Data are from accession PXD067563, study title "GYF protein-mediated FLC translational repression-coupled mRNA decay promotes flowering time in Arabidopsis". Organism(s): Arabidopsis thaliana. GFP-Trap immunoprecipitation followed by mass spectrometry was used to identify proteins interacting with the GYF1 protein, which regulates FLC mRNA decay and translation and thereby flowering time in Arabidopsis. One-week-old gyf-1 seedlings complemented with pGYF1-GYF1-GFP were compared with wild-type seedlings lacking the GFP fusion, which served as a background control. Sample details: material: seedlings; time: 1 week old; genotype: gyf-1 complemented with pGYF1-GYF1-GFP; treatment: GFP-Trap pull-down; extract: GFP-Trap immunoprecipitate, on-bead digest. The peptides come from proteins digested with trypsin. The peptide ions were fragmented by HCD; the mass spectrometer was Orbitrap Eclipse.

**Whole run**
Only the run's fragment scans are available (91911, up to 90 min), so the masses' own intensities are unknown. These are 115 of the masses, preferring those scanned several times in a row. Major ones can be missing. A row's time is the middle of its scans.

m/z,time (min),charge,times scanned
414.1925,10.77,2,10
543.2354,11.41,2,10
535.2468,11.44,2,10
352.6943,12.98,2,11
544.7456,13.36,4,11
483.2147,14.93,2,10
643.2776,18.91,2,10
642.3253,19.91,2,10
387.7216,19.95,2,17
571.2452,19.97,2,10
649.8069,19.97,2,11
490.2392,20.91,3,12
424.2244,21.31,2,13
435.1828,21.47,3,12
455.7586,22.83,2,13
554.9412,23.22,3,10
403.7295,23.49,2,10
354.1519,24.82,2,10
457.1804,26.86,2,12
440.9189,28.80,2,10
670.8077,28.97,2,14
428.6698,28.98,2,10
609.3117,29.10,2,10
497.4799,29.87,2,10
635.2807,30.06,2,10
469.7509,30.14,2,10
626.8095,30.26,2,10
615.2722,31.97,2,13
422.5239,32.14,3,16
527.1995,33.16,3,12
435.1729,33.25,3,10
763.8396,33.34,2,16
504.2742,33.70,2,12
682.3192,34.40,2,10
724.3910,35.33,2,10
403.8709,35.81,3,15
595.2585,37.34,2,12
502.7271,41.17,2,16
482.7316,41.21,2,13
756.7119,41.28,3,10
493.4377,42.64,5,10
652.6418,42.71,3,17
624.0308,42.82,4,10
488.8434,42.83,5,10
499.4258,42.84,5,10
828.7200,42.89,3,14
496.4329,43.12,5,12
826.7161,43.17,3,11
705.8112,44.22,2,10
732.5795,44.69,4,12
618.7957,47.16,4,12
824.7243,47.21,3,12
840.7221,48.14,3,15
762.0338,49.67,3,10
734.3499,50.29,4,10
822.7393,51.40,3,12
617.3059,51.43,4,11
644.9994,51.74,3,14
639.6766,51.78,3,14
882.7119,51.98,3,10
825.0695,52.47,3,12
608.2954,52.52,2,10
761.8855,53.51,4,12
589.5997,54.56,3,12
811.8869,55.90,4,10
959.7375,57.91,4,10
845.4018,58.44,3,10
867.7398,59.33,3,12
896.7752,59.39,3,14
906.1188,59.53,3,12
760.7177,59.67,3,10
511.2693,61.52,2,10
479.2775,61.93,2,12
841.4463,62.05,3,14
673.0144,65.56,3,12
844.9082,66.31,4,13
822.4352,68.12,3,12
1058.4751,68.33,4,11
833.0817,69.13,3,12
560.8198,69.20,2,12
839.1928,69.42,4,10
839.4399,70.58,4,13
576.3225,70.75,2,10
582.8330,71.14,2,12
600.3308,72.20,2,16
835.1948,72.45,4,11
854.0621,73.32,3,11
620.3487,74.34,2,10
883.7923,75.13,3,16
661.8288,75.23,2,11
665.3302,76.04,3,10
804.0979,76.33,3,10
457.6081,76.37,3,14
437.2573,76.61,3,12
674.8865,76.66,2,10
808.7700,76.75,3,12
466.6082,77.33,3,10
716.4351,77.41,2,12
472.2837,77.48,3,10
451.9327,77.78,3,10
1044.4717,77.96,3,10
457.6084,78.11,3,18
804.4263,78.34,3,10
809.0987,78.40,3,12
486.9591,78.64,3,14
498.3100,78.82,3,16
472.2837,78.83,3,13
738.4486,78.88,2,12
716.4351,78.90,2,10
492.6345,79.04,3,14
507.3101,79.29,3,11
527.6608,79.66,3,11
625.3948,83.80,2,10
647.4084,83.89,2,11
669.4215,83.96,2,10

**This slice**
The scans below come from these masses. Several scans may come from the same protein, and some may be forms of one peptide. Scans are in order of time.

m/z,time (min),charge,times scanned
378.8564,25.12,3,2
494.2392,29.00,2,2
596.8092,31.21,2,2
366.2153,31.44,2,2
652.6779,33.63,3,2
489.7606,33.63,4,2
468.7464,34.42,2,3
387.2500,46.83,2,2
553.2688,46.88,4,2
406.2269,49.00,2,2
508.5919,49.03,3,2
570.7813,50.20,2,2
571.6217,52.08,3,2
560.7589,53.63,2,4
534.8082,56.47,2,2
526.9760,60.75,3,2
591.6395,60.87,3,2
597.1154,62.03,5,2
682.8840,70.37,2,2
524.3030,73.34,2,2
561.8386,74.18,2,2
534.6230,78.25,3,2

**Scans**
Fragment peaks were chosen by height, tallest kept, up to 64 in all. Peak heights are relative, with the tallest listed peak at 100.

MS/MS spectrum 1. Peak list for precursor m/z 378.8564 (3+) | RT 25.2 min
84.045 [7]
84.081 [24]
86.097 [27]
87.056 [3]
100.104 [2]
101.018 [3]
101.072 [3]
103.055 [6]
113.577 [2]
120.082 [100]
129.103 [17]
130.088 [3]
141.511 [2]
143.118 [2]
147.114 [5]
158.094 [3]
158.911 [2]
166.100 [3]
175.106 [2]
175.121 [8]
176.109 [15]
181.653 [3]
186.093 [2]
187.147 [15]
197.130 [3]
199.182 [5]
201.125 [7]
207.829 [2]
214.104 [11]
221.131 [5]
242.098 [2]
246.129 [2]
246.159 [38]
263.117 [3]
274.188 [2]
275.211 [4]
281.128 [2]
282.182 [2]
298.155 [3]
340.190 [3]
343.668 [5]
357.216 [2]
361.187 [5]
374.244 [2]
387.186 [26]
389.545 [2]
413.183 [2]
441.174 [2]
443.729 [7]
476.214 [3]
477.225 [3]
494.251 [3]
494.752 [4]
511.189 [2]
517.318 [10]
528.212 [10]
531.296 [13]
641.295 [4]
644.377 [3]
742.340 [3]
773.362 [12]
Matched peaks: -
Rank 1: unknown

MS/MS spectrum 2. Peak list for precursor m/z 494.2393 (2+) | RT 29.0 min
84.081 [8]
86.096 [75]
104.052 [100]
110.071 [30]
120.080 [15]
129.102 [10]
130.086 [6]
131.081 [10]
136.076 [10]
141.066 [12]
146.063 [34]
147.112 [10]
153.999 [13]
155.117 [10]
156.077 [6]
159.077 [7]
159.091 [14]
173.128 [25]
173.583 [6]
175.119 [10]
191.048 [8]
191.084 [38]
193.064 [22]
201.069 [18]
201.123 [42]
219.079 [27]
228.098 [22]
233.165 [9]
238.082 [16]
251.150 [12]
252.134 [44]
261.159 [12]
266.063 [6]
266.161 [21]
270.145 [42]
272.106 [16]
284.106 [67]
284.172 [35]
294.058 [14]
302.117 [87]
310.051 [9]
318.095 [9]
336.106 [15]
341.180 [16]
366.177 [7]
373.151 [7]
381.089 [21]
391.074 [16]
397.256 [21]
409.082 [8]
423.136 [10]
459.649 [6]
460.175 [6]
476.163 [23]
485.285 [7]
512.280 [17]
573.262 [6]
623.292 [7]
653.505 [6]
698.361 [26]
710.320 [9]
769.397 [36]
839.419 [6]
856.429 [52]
Matched peaks: imm K-NH3 = 84.08, imm L/I = 86.10, imm M = 104.05, imm H = 110.07, y1-H2O = 129.10, y1-NH3 = 130.09, SA-CO internal = 131.08, SA-H2O internal = 141.07, y1 = 147.11, SA internal = 159.08, imm W = 159.09, a2 = 191.08, b2-H2O = 201.07, b2 = 219.08, LH internal = 251.15, y2-H2O = 266.16, b3-H2O = 272.11, y2 = 284.17, DLH internal = 366.18, AWD internal = 373.15, y3 = 397.26, y4 = 512.28, y5 = 698.36, y6 = 769.40, y7 = 856.43
Rank 1: MSAWDLHK, probability 99%
Protein: Proline iminopeptidase (PIP, P93732)

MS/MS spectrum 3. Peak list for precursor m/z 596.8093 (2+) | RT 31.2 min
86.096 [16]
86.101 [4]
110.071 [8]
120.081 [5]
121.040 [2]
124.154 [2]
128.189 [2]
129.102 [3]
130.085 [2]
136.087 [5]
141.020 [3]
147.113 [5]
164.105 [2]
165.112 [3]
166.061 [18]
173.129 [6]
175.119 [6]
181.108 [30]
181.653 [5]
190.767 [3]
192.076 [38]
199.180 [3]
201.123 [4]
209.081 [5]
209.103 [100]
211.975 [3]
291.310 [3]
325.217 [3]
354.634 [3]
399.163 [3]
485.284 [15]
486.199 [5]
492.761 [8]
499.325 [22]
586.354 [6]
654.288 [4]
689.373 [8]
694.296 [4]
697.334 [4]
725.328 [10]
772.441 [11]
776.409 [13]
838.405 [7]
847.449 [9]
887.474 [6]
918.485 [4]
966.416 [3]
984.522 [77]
Matched peaks: imm L/I = 86.10, imm H = 110.07, y1-H2O = 129.10, y1-NH3 = 130.09, y1 = 147.11, a2 = 181.11, b2 = 209.10, PDWS internal = 486.20, y9^2+ = 492.76, y5 = 499.33, y6 = 586.35, PDWSPA internal = 654.29, b6 = 694.30, y7 = 772.44, y8 = 887.47, y9 = 984.52
Rank 1: AHPDWSPAAIK, probability 99%
Protein: Subtilisin-like protease SBT1.4 (SBT1.4, Q9LVJ1)

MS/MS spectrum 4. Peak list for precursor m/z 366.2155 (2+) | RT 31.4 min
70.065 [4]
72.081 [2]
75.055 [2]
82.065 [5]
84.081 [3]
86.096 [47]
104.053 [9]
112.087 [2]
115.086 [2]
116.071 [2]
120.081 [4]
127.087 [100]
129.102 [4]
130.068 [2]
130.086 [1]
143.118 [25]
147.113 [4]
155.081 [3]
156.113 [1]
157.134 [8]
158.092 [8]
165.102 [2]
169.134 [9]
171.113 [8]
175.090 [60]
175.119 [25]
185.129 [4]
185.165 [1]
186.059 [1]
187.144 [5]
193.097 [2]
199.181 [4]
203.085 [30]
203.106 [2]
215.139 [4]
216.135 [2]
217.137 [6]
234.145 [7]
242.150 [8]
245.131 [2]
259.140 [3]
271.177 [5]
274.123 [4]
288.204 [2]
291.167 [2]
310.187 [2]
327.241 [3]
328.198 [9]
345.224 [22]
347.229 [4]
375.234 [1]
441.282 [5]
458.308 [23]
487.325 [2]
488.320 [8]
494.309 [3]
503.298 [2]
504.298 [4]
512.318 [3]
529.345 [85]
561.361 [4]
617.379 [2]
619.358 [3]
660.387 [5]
Matched peaks: imm L/I = 86.10, imm M = 104.05, imm R-NH3 = 112.09, LG-CO internal = 143.12, AL-CO internal = 157.13, y1-NH3 = 158.09, LG internal = 171.11, a2 = 175.09, y1 = 175.12, AL internal = 185.13, b2 = 203.09, ALG internal = 242.15, y2-NH3 = 271.18, b3 = 274.12, y2 = 288.20, y3-NH3 = 328.20, y3 = 345.22, y4-NH3 = 441.28, y4 = 458.31, y5-NH3 = 512.32, y5 = 529.35, y6 = 660.39
Rank 1: AMALGIR, probability 98%
Protein: 2-hydroxyacyl-CoA lyase (HACL, Q9LF46) (or a close relative)

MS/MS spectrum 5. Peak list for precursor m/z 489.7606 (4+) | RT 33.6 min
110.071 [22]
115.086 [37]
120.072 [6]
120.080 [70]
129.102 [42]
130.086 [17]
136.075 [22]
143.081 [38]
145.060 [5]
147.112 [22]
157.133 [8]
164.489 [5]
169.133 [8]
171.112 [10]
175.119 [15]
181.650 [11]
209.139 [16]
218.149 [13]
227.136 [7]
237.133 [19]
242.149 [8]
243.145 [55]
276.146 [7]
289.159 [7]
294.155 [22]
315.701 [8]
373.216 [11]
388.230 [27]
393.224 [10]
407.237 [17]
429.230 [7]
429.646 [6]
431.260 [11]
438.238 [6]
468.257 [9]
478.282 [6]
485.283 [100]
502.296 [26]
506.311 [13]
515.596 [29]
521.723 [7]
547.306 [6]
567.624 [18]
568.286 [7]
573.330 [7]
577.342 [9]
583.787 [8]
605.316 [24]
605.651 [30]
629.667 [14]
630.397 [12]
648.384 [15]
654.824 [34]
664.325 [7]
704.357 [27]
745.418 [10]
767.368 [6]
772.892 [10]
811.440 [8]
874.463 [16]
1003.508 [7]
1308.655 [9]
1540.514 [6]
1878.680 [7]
Matched peaks: imm H = 110.07, a2 = 115.09, y1-H2O = 129.10, y1-NH3 = 130.09, imm Y = 136.08, b2 = 143.08, y1 = 147.11, LG internal = 171.11, VH-CO internal = 209.14, y2 = 218.15, VH internal = 237.13, ALG internal = 242.15, GVH internal = 294.16, y7^2+ = 315.70, y8^2+ = 373.22, GVHV internal = 393.22, LGVH internal = 407.24, y5 = 431.26, b10-H2O^2+ = 468.26, y6 = 502.30, y15^3+ = 515.60, y17^3+ = 567.62, y11^2+ = 583.79, y18^3+ = 605.32, y18^3+ isotope = 605.65, y7 = 630.40, b7 = 648.38, y13^2+ = 654.82, y14^2+ = 704.36, y8 = 745.42, y15^2+ = 772.89, y9 = 874.46, y10 = 1003.51, y13 = 1308.66
Rank 1: AALGVHVAAYEEDKAAAAAK, probability 99%
Protein: Asparagine synthetase [glutamine-hydrolyzing] 2 (ASN2, Q9LV77)

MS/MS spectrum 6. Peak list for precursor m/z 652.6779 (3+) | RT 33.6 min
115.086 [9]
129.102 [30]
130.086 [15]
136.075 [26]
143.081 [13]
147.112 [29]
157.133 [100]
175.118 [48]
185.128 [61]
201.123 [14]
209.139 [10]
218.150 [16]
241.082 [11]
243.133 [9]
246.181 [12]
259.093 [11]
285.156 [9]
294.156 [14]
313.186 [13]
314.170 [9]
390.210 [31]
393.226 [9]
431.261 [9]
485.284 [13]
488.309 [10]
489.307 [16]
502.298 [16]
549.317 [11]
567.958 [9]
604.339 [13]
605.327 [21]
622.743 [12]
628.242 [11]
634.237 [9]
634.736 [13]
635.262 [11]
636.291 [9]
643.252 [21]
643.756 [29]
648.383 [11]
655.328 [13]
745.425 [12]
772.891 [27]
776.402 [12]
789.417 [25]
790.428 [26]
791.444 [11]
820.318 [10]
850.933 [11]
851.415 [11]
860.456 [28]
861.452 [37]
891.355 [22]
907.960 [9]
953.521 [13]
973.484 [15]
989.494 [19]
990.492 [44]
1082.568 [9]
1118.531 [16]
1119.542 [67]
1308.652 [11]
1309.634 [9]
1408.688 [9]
The same neutral mass as scan 5, in a different charge state and at about the same time. Shared peaks include scan 5's b7, y1, y2, y5, y6, y8, y13 and y15^2+.
Matched peaks: a2 = 115.09, y1-H2O = 129.10, y1-NH3 = 130.09, imm Y = 136.08, b2 = 143.08, y1 = 147.11, y2-NH3 = 201.12, y2 = 218.15, AAAA internal = 285.16, GVH internal = 294.16, b4 = 313.19, GVHV internal = 393.23, y5 = 431.26, y6 = 502.30, b6 = 549.32, b7 = 648.38, y8 = 745.43, y15^2+ = 772.89, y17^2+ = 850.93, b10 = 953.52, b11 = 1082.57, y13 = 1308.65
Rank 1: AALGVHVAAYEEDKAAAAAK, probability 99%
Protein: Asparagine synthetase [glutamine-hydrolyzing] 2 (ASN2, Q9LV77)

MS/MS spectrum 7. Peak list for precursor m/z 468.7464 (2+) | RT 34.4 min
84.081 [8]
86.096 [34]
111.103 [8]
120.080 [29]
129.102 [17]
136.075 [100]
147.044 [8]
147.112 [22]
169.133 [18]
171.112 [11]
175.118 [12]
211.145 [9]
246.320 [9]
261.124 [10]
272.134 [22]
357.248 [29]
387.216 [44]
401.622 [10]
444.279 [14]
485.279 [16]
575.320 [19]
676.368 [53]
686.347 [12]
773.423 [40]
Matched peaks: imm K-NH3 = 84.08, imm L/I = 86.10, y1-H2O = 129.10, imm Y = 136.08, y1 = 147.11, PL internal = 211.15, b2 = 261.12, y3 = 357.25, y7^2+ = 387.22, y4 = 444.28, y5 = 575.32, y6 = 676.37, y7 = 773.42
Rank 1: YPTMSPLK, probability 99%
Protein: V-type proton ATPase subunit C (VHA-C, Q9SDS7)

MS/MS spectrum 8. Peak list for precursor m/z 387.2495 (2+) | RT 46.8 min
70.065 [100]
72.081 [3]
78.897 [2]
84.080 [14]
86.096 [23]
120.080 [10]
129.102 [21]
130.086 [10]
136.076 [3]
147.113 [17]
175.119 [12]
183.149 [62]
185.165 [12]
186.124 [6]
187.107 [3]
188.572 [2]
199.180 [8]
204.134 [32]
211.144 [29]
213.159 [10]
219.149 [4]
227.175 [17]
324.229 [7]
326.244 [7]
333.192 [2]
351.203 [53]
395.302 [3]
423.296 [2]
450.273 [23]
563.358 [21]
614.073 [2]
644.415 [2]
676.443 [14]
Matched peaks: imm P = 70.07, imm V = 72.08, imm K-NH3 = 84.08, imm L/I = 86.10, imm F = 120.08, y1-H2O = 129.10, y1-NH3 = 130.09, y1 = 147.11, a2 = 183.15, IV-CO internal = 185.17, y2-H2O = 186.12, y2-NH3 = 187.11, LI-CO internal = 199.18, y2 = 204.13, b2 = 211.14, IV internal = 213.16, LI internal = 227.18, b3 = 324.23, LIV internal = 326.24, y3-H2O = 333.19, y3 = 351.20, a4 = 395.30, b4 = 423.30, y4 = 450.27, y5 = 563.36, y6 = 676.44
Rank 1: PLIVFGK, probability 99%
Protein: 2-hydroxyacyl-CoA lyase (HACL, Q9LF46)

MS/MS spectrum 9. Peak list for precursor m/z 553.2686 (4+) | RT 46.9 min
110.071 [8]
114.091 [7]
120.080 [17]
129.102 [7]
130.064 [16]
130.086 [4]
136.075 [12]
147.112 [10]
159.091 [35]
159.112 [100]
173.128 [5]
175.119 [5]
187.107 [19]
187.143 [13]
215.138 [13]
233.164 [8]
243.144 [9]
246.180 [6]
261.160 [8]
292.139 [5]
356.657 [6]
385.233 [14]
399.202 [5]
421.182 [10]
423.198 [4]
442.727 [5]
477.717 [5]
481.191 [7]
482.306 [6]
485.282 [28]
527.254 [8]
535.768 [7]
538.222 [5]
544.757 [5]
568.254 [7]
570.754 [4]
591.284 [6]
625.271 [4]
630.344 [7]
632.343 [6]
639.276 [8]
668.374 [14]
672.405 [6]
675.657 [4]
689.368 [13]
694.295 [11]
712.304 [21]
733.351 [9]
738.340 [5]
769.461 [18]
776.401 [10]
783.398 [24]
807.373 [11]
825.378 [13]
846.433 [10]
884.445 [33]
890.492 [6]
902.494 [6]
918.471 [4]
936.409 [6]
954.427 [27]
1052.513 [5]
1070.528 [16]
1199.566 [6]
Matched peaks: imm H = 110.07, imm F = 120.08, y1-H2O = 129.10, y1-NH3 = 130.09, y1 = 147.11, imm W = 159.09, a2 = 159.11, y3^2+ = 173.13, b2 = 187.11, y2 = 246.18, PGH internal = 292.14, PGHE internal = 421.18, GEHV internal = 423.20, y8^2+ = 442.73, y4 = 482.31, y9-NH3^2+ = 527.25, y9^2+ = 535.77, PGHEF internal = 568.25, y10-H2O^2+ = 591.28, PGHEFG internal = 625.27, y6 = 668.37, y7 = 783.40, y8 = 884.45, y9-H2O = 1052.51, y9 = 1070.53, y10 = 1199.57
Rank 1: SVPGHEFGSIEWTDGEHVVK, probability 99%
Protein: Subtilisin-like protease SBT1.4 (SBT1.4, Q9LVJ1)

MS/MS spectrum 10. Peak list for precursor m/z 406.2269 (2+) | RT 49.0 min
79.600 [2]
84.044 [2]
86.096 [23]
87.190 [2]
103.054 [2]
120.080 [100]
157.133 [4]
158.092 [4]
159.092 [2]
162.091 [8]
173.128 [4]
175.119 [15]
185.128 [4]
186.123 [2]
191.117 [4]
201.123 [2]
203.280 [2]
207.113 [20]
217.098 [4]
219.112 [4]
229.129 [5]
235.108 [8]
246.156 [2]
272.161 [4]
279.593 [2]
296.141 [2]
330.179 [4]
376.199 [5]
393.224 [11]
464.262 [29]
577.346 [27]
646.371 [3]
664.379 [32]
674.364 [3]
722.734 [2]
Matched peaks: imm L/I = 86.10, imm F = 120.08, LA-CO internal = 157.13, y1-NH3 = 158.09, SL-CO internal = 173.13, y1 = 175.12, LA internal = 185.13, AF-CO internal = 191.12, SL internal = 201.12, a2 = 207.11, b2-H2O = 217.10, AF internal = 219.11, y2-NH3 = 229.13, b2 = 235.11, y2 = 246.16, SLA internal = 272.16, b3-H2O = 330.18, y3-NH3 = 376.20, y3 = 393.22, y4 = 464.26, y5 = 577.35, y6-H2O = 646.37, y6 = 664.38
Rank 1: FSLAFAR, probability 99%
Protein: Proline iminopeptidase (PIP, P93732)

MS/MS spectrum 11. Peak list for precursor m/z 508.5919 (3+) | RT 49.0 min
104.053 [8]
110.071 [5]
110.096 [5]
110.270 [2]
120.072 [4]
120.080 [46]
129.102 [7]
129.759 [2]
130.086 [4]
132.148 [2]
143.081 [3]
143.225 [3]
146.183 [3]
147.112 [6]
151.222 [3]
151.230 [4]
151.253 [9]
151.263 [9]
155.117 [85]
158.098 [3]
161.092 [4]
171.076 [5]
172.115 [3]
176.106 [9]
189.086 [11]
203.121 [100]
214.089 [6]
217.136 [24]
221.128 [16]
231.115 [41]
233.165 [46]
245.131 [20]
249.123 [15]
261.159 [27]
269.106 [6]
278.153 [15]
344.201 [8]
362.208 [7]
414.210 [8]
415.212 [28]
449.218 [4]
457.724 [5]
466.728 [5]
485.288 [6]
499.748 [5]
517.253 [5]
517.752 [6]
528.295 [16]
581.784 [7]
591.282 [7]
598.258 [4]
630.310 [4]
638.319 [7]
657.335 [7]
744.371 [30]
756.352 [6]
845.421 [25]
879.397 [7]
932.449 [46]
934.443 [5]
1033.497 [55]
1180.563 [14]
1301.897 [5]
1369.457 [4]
Matched peaks: imm M = 104.05, imm H = 110.07, imm F = 120.08, y1-H2O = 129.10, y1-NH3 = 130.09, y1 = 147.11, TS-CO internal = 161.09, TS-H2O internal = 171.08, TS internal = 189.09, a2 = 203.12, ML-CO internal = 217.14, FT-CO internal = 221.13, b2 = 231.12, LF-CO internal = 233.17, ML internal = 245.13, FT internal = 249.12, LF internal = 261.16, HM internal = 269.11, y2 = 278.15, b3 = 344.20, LFT internal = 362.21, y7-H2O^2+ = 414.21, y3 = 415.21, y8-H2O^2+ = 457.72, y8^2+ = 466.73, y9^2+ = 517.25, y9^2+ isotope = 517.75, y4 = 528.30, y10-H2O^2+ = 581.78, y11-H2O^2+ = 638.32, y5 = 657.34, y6 = 744.37, y7 = 845.42, y8 = 932.45, y9 = 1033.50, y10 = 1180.56
Rank 1: VMLFTSTSEIHMK, probability 99%
Protein: Methylthioalkylmalate synthase 3, chloroplastic (MAM3, Q9FN52)

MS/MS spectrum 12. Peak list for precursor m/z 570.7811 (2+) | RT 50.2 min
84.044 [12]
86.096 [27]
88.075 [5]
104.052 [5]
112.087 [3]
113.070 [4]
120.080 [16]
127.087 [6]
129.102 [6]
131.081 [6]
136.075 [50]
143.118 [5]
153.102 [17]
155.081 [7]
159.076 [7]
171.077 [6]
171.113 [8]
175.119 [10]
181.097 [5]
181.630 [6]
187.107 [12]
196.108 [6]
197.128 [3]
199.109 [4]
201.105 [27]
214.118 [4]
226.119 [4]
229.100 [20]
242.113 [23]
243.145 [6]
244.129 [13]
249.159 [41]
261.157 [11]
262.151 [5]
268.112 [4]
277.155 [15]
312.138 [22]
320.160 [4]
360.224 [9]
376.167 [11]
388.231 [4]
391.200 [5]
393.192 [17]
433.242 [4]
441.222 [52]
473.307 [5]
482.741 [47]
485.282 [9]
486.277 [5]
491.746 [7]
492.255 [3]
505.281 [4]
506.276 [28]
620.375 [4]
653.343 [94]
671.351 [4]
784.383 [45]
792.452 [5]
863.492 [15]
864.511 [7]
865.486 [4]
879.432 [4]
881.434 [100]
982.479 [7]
Matched peaks: imm L/I = 86.10, imm M = 104.05, imm R-NH3 = 112.09, imm F = 120.08, a2 = 131.08, b2 = 159.08, TP-CO internal = 171.11, y1 = 175.12, TP-H2O internal = 181.10, TP internal = 199.11, PM-CO internal = 201.11, PM internal = 229.10, b3-H2O = 242.11, FL internal = 261.16, y2 = 262.15, y3-NH3 = 376.17, y3 = 393.19, y7^2+ = 441.22, y8-H2O^2+ = 482.74, y8^2+ = 491.75, y4 = 506.28, y5 = 653.34, y6 = 784.38, y7 = 881.43, y8 = 982.48
Rank 1: ASTPMFLMSR, probability 99%
Protein: Asparagine synthetase [glutamine-hydrolyzing] 2 (ASN2, Q9LV77) (or a close relative)

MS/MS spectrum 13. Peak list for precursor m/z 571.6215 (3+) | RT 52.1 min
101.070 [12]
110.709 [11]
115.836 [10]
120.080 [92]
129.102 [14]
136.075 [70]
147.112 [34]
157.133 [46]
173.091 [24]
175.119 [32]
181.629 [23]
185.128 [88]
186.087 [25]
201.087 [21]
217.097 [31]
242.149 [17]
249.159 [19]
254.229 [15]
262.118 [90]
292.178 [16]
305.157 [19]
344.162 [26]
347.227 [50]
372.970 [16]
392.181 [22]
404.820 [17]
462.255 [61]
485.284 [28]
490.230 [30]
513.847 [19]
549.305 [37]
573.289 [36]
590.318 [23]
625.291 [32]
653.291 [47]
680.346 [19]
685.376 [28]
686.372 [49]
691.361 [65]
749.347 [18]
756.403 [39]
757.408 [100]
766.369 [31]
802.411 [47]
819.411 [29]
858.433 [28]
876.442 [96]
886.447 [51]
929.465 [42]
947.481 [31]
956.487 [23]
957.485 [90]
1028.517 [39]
Matched peaks: imm Q = 101.07, imm F = 120.08, y1-H2O = 129.10, imm Y = 136.08, y1 = 147.11, IA-CO internal = 157.13, AT internal = 173.09, IA internal = 185.13, AGG internal = 186.09, IAG internal = 242.15, b2 = 262.12, b3-NH3 = 344.16, y3 = 347.23, VEY internal = 392.18, y4 = 462.26, b4 = 490.23, y5-NH3 = 573.29, y5 = 590.32, b5 = 653.29, y6 = 691.36, b6-NH3 = 749.35, b6 = 766.37, y8 = 819.41, y9-H2O = 858.43, y9 = 876.44, y10-H2O = 929.47, y10 = 947.48
Rank 1: FNVEYIAGGATQN(+0.98)SIK, probability 99%
Protein: Adenosine kinase 1 (ADK1, Q9SF85) (or a close relative)

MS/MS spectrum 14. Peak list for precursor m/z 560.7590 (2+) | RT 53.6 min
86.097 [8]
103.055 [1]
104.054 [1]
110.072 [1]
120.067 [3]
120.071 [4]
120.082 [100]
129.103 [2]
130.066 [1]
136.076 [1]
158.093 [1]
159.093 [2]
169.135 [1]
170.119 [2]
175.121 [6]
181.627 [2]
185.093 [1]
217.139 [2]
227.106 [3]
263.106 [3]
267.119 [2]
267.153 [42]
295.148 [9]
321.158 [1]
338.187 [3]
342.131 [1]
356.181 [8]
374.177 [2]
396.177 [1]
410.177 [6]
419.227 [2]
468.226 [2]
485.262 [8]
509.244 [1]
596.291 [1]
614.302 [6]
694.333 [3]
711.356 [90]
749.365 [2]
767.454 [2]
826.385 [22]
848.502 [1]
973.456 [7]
Matched peaks: imm F = 120.08, imm Y = 136.08, y1-NH3 = 158.09, y1 = 175.12, PE internal = 227.11, FD internal = 263.11, a2 = 267.15, b2 = 295.15, y2-NH3 = 321.16, y2 = 338.19, y5^2+ = 356.18, PEF internal = 374.18, b3 = 410.18, y3-NH3 = 468.23, y3 = 485.26, y4-H2O = 596.29, y4 = 614.30, y5-NH3 = 694.33, y5 = 711.36, y6 = 826.39, y7 = 973.46
Rank 1: FFDPEFYR, probability 99%
Protein: Proline iminopeptidase (PIP, P93732)

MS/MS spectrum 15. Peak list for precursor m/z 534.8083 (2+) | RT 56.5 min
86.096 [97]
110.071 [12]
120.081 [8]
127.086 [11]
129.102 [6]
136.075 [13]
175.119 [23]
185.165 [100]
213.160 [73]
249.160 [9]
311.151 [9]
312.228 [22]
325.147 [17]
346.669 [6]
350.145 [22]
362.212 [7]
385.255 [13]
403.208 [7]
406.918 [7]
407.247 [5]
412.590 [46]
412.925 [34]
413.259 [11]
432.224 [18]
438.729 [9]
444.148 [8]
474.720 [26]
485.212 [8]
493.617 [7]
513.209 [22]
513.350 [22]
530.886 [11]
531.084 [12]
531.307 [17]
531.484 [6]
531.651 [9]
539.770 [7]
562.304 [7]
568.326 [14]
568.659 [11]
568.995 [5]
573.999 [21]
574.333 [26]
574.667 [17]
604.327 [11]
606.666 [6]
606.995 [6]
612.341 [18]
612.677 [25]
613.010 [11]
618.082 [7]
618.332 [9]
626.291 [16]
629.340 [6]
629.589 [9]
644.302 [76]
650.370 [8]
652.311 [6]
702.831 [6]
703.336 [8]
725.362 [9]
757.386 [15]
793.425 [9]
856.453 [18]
Matched peaks: imm L/I = 86.10, imm H = 110.07, imm Y = 136.08, a2 = 185.17, b2 = 213.16, b3 = 312.23, PDH internal = 350.15, y3 = 432.22, PDHY internal = 513.21, y5-H2O = 626.29, y5 = 644.30, y6 = 757.39, y7 = 856.45
Rank 1: IVVIPDHYI, probability 95%
Protein: 3-isopropylmalate dehydratase large subunit, chloroplastic (IIL1, Q94AR8)

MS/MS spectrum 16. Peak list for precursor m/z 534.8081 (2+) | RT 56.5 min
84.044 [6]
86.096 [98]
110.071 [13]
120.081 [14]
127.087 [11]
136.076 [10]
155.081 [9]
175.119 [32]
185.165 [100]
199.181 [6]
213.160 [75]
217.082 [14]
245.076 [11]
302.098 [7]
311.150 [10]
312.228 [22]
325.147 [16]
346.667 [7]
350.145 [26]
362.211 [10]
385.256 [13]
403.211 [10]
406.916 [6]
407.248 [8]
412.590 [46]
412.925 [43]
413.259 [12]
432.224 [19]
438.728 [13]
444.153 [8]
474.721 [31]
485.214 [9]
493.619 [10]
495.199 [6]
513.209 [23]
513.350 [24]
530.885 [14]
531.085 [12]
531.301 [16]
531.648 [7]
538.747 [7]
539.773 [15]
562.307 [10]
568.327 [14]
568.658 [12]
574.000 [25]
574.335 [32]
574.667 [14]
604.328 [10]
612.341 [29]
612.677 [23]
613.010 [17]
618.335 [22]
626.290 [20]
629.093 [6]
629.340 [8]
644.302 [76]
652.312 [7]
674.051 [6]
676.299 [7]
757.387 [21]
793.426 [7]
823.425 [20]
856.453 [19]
Same precursor as scan 15 and at about the same time. The peaks in common include scan 15's b2, b3, y3, y5, y6 and y7.
Matched peaks: imm L/I = 86.10, imm H = 110.07, imm Y = 136.08, a2 = 185.17, b2 = 213.16, b3 = 312.23, PDH internal = 350.15, y3 = 432.22, PDHY internal = 513.21, y5-H2O = 626.29, y5 = 644.30, y6 = 757.39, y7 = 856.45
Rank 1: IVVIPDHYI, probability 95%
Protein: 3-isopropylmalate dehydratase large subunit, chloroplastic (IIL1, Q94AR8)

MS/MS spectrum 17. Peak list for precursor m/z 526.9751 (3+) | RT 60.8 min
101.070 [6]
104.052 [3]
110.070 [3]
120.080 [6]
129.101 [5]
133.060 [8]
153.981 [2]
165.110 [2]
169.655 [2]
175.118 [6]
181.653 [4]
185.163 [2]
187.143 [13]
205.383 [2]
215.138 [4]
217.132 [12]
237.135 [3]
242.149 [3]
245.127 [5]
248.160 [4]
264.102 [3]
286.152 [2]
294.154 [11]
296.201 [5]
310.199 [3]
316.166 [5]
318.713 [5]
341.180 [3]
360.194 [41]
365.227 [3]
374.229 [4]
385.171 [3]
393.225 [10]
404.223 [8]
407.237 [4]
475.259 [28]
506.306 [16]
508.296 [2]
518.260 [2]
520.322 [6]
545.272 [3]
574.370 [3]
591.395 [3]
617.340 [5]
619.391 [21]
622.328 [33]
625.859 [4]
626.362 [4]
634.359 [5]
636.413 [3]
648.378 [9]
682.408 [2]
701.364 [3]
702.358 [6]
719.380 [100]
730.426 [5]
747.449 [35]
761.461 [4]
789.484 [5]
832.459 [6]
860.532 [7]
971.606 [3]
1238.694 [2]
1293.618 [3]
Matched peaks: imm Q = 101.07, imm H = 110.07, imm F = 120.08, a2 = 129.10, y1 = 175.12, PF-CO internal = 217.13, HV internal = 237.14, LQ internal = 242.15, PF internal = 245.13, y2-NH3 = 286.15, b3 = 294.15, b6^2+ = 310.20, PFA internal = 316.17, y6^2+ = 360.19, b7-H2O^2+ = 365.23, b7^2+ = 374.23, b4 = 393.23, y3 = 404.22, GHVL internal = 407.24, y4 = 475.26, b5 = 506.31, PFATQ internal = 545.27, a6 = 591.40, b6 = 619.39, y5 = 622.33, y6-H2O = 701.36, y6-NH3 = 702.36, y6 = 719.38, b7-NH3 = 730.43, b7 = 747.45, y7 = 832.46, b8 = 860.53
Rank 1: VGHVLLQLPFATQR, probability 99%
Protein: Outer envelope protein 64, chloroplastic (OEP64, Q9LVH5)

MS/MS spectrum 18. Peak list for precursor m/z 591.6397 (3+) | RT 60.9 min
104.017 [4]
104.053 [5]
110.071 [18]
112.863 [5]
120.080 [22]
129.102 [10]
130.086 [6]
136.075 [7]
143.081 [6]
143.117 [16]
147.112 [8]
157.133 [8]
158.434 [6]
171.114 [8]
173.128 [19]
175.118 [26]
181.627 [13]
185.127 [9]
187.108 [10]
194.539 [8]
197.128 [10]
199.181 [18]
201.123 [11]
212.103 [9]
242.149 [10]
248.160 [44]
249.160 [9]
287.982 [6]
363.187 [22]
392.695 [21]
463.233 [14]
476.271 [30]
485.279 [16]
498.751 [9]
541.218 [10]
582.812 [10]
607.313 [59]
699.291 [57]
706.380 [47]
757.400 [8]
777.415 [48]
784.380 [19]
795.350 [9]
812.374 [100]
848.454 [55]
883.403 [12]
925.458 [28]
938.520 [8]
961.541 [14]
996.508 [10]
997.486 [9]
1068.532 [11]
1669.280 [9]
Matched peaks: imm M = 104.05, imm H = 110.07, y1-H2O = 129.10, y1-NH3 = 130.09, AA internal = 143.08, GI-CO internal = 143.12, y1 = 147.11, LA-CO internal = 157.13, GI internal = 171.11, LA internal = 185.13, AAV internal = 242.15, y2 = 248.16, y3 = 363.19, b9^2+ = 463.23, y4 = 476.27, b10^2+ = 498.75, b5 = 541.22, y5 = 607.31, b7 = 699.29, y6 = 706.38, y7 = 777.42, a8 = 784.38, b8-NH3 = 795.35, b8 = 812.37, y8 = 848.45, b9 = 925.46, y9 = 961.54
Rank 1: SAMHNTGILAAVMLDTK, probability 99%
Protein: Pyruvate kinase (MAH20.13, Q9FNN1)

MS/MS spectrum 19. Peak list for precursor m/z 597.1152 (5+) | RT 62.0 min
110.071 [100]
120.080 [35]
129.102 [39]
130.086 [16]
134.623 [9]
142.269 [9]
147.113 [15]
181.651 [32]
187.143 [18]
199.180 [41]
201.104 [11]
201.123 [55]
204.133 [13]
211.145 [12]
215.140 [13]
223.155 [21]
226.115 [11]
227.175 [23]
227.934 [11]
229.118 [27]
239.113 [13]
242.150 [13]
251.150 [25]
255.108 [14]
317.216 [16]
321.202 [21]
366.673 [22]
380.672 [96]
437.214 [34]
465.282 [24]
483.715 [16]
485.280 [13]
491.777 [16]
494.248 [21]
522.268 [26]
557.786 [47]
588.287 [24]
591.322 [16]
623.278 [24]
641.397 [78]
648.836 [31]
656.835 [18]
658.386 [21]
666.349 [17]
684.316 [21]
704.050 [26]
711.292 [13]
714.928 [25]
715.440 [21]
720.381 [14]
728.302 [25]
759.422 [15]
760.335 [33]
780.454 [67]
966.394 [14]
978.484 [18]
Matched peaks: imm H = 110.07, imm F = 120.08, y1-H2O = 129.10, y1-NH3 = 130.09, y1 = 147.11, IL-CO internal = 199.18, IS internal = 201.12, y2 = 204.13, PL internal = 211.15, a2 = 223.16, IL internal = 227.18, ID internal = 229.12, LGA internal = 242.15, b2 = 251.15, y3 = 317.22, y6^2+ = 321.20, b6^2+ = 380.67, b7^2+ = 437.21, y9^2+ = 491.78, b9^2+ = 522.27, b10^2+ = 557.79, b5 = 623.28, y6 = 641.40, b12-H2O^2+ = 648.84, y13^2+ = 720.38, b6 = 760.34
Rank 1: HINEEHILGAISIDKDVDGFHPLNIGK, probability 90%
Protein: Bifunctional protein FolD 2 (FOLD2, Q9LHH7)

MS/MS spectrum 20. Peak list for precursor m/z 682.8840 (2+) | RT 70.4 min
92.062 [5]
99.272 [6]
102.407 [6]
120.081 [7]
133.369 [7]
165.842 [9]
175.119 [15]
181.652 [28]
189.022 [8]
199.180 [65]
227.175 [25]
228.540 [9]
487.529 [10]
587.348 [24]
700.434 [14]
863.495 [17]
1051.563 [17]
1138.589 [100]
Matched peaks: y1 = 175.12, a2 = 199.18, b2 = 227.18, y5 = 587.35, y6 = 700.43, y7 = 863.50, y9 = 1051.56, y10 = 1138.59
Rank 1: IISGMYLGEILR, probability 99%
Protein: Hexokinase-1 (HXK1, Q42525) (or a close relative)

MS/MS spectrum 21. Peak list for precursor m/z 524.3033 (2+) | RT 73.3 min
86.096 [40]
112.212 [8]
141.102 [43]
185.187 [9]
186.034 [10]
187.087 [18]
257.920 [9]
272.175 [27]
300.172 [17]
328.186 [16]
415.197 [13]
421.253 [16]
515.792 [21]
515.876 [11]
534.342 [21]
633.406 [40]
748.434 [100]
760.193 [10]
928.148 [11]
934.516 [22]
Matched peaks: imm L/I = 86.10, a2 = 272.18, b2 = 300.17, DVL internal = 328.19, b3 = 415.20, y3 = 421.25, prec-NH3^2+ = 515.79, y4 = 534.34, y5 = 633.41, y6 = 748.43, y7 = 934.52
Rank 1: LWDVLVFR, probability 99%
Protein: Long chain acyl-CoA synthetase 9, chloroplastic (LACS9, Q9CAP8)

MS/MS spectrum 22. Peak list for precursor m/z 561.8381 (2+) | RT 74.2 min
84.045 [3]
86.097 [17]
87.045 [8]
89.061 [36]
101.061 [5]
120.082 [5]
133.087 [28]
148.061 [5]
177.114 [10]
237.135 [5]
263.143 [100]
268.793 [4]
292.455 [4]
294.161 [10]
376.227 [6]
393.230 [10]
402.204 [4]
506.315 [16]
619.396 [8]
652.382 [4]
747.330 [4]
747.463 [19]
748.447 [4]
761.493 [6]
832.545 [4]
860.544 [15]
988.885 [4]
Compared with scan 17, this peptide measures about 456.24 Da lighter. Shared peaks include scan 17's b3, b4, b5, b6, b7 and b8. Moved by the same mass: that scan's y6 to 263.14 (y2 here), y7 to 376.23 (y3 here).
Matched peaks: imm Q-NH3 = 84.05, imm L/I = 86.10, imm F = 120.08, HV internal = 237.14, y2 = 263.14, b3 = 294.16, y3 = 376.23, b4 = 393.23, b5 = 506.32, b6 = 619.40, b7 = 747.46, b8 = 860.54
Rank 1: VGHVLLQLPF, probability 99%
Protein: Outer envelope protein 64, chloroplastic (OEP64, Q9LVH5)

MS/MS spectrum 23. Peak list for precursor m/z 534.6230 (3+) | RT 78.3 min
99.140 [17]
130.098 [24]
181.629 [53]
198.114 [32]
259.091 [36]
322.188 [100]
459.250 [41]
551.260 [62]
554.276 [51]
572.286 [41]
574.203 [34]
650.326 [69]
Matched peaks: EE internal = 259.09, y2 = 322.19, y8^2+ = 459.25, y4 = 551.26, b5-H2O = 554.28, b5 = 572.29, y5 = 650.33
Rank 1: LSIEEIPGIVNDFR, probability 90%
Protein: 12-oxophytodienoate reductase 2 (OPR2, Q8GYB8)

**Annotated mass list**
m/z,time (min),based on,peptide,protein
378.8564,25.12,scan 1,not assigned,-
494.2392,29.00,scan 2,MSAWDLHK,PIP
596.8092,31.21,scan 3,AHPDWSPAAIK,SBT1.4
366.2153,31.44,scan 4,AMALGIR,HACL (or a close relative)
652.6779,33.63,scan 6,AALGVHVAAYEEDKAAAAAK,ASN2
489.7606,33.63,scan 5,AALGVHVAAYEEDKAAAAAK,ASN2
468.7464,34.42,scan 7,YPTMSPLK,VHA-C
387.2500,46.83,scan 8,PLIVFGK,HACL
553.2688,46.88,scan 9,SVPGHEFGSIEWTDGEHVVK,SBT1.4
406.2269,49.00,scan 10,FSLAFAR,PIP
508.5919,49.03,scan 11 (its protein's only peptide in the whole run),VMLFTSTSEIHMK,MAM3 (rests on one peptide)
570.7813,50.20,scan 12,ASTPMFLMSR,ASN2 (or a close relative)
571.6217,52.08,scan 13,FNVEYIAGGATQN(+0.98)SIK,ADK1 (or a close relative)
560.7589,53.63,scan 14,FFDPEFYR,PIP
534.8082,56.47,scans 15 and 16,IVVIPDHYI,IIL1
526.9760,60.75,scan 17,VGHVLLQLPFATQR,OEP64
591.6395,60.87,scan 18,SAMHNTGILAAVMLDTK,MAH20.13
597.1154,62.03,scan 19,HINEEHILGAISIDKDVDGFHPLNIGK,FOLD2
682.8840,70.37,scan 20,IISGMYLGEILR,HXK1 (or a close relative)
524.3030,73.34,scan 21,LWDVLVFR,LACS9
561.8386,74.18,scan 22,VGHVLLQLPF,OEP64
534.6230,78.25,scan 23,LSIEEIPGIVNDFR,OPR2

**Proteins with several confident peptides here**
- Scans 2, 10 and 14: 3 peptides of Proline iminopeptidase (PIP, P93732). These scans cover residues 117-124, 285-291 and 335-342 of its 380 residues.
- Scans 3 and 9: 2 peptides of Subtilisin-like protease SBT1.4 (SBT1.4, Q9LVJ1). These scans cover residues 562-572 and 743-762 of its 777 residues.
- Scans 4 and 8: 2 peptides of 2-hydroxyacyl-CoA lyase (HACL, Q9LF46). These scans cover residues 45-51 and 219-225 of its 572 residues. 1 of the peptides could also come from a close relative.
- Scans 5, 6 and 12: 2 peptides of Asparagine synthetase [glutamine-hydrolyzing] 2 (ASN2, Q9LV77). These scans cover residues 320-329 and 545-564 of its 578 residues. 1 of the peptides could also come from a close relative.
- Scans 17 and 22: 2 peptides of Outer envelope protein 64, chloroplastic (OEP64, Q9LVH5). These scans cover residues 215-228 of its 589 residues.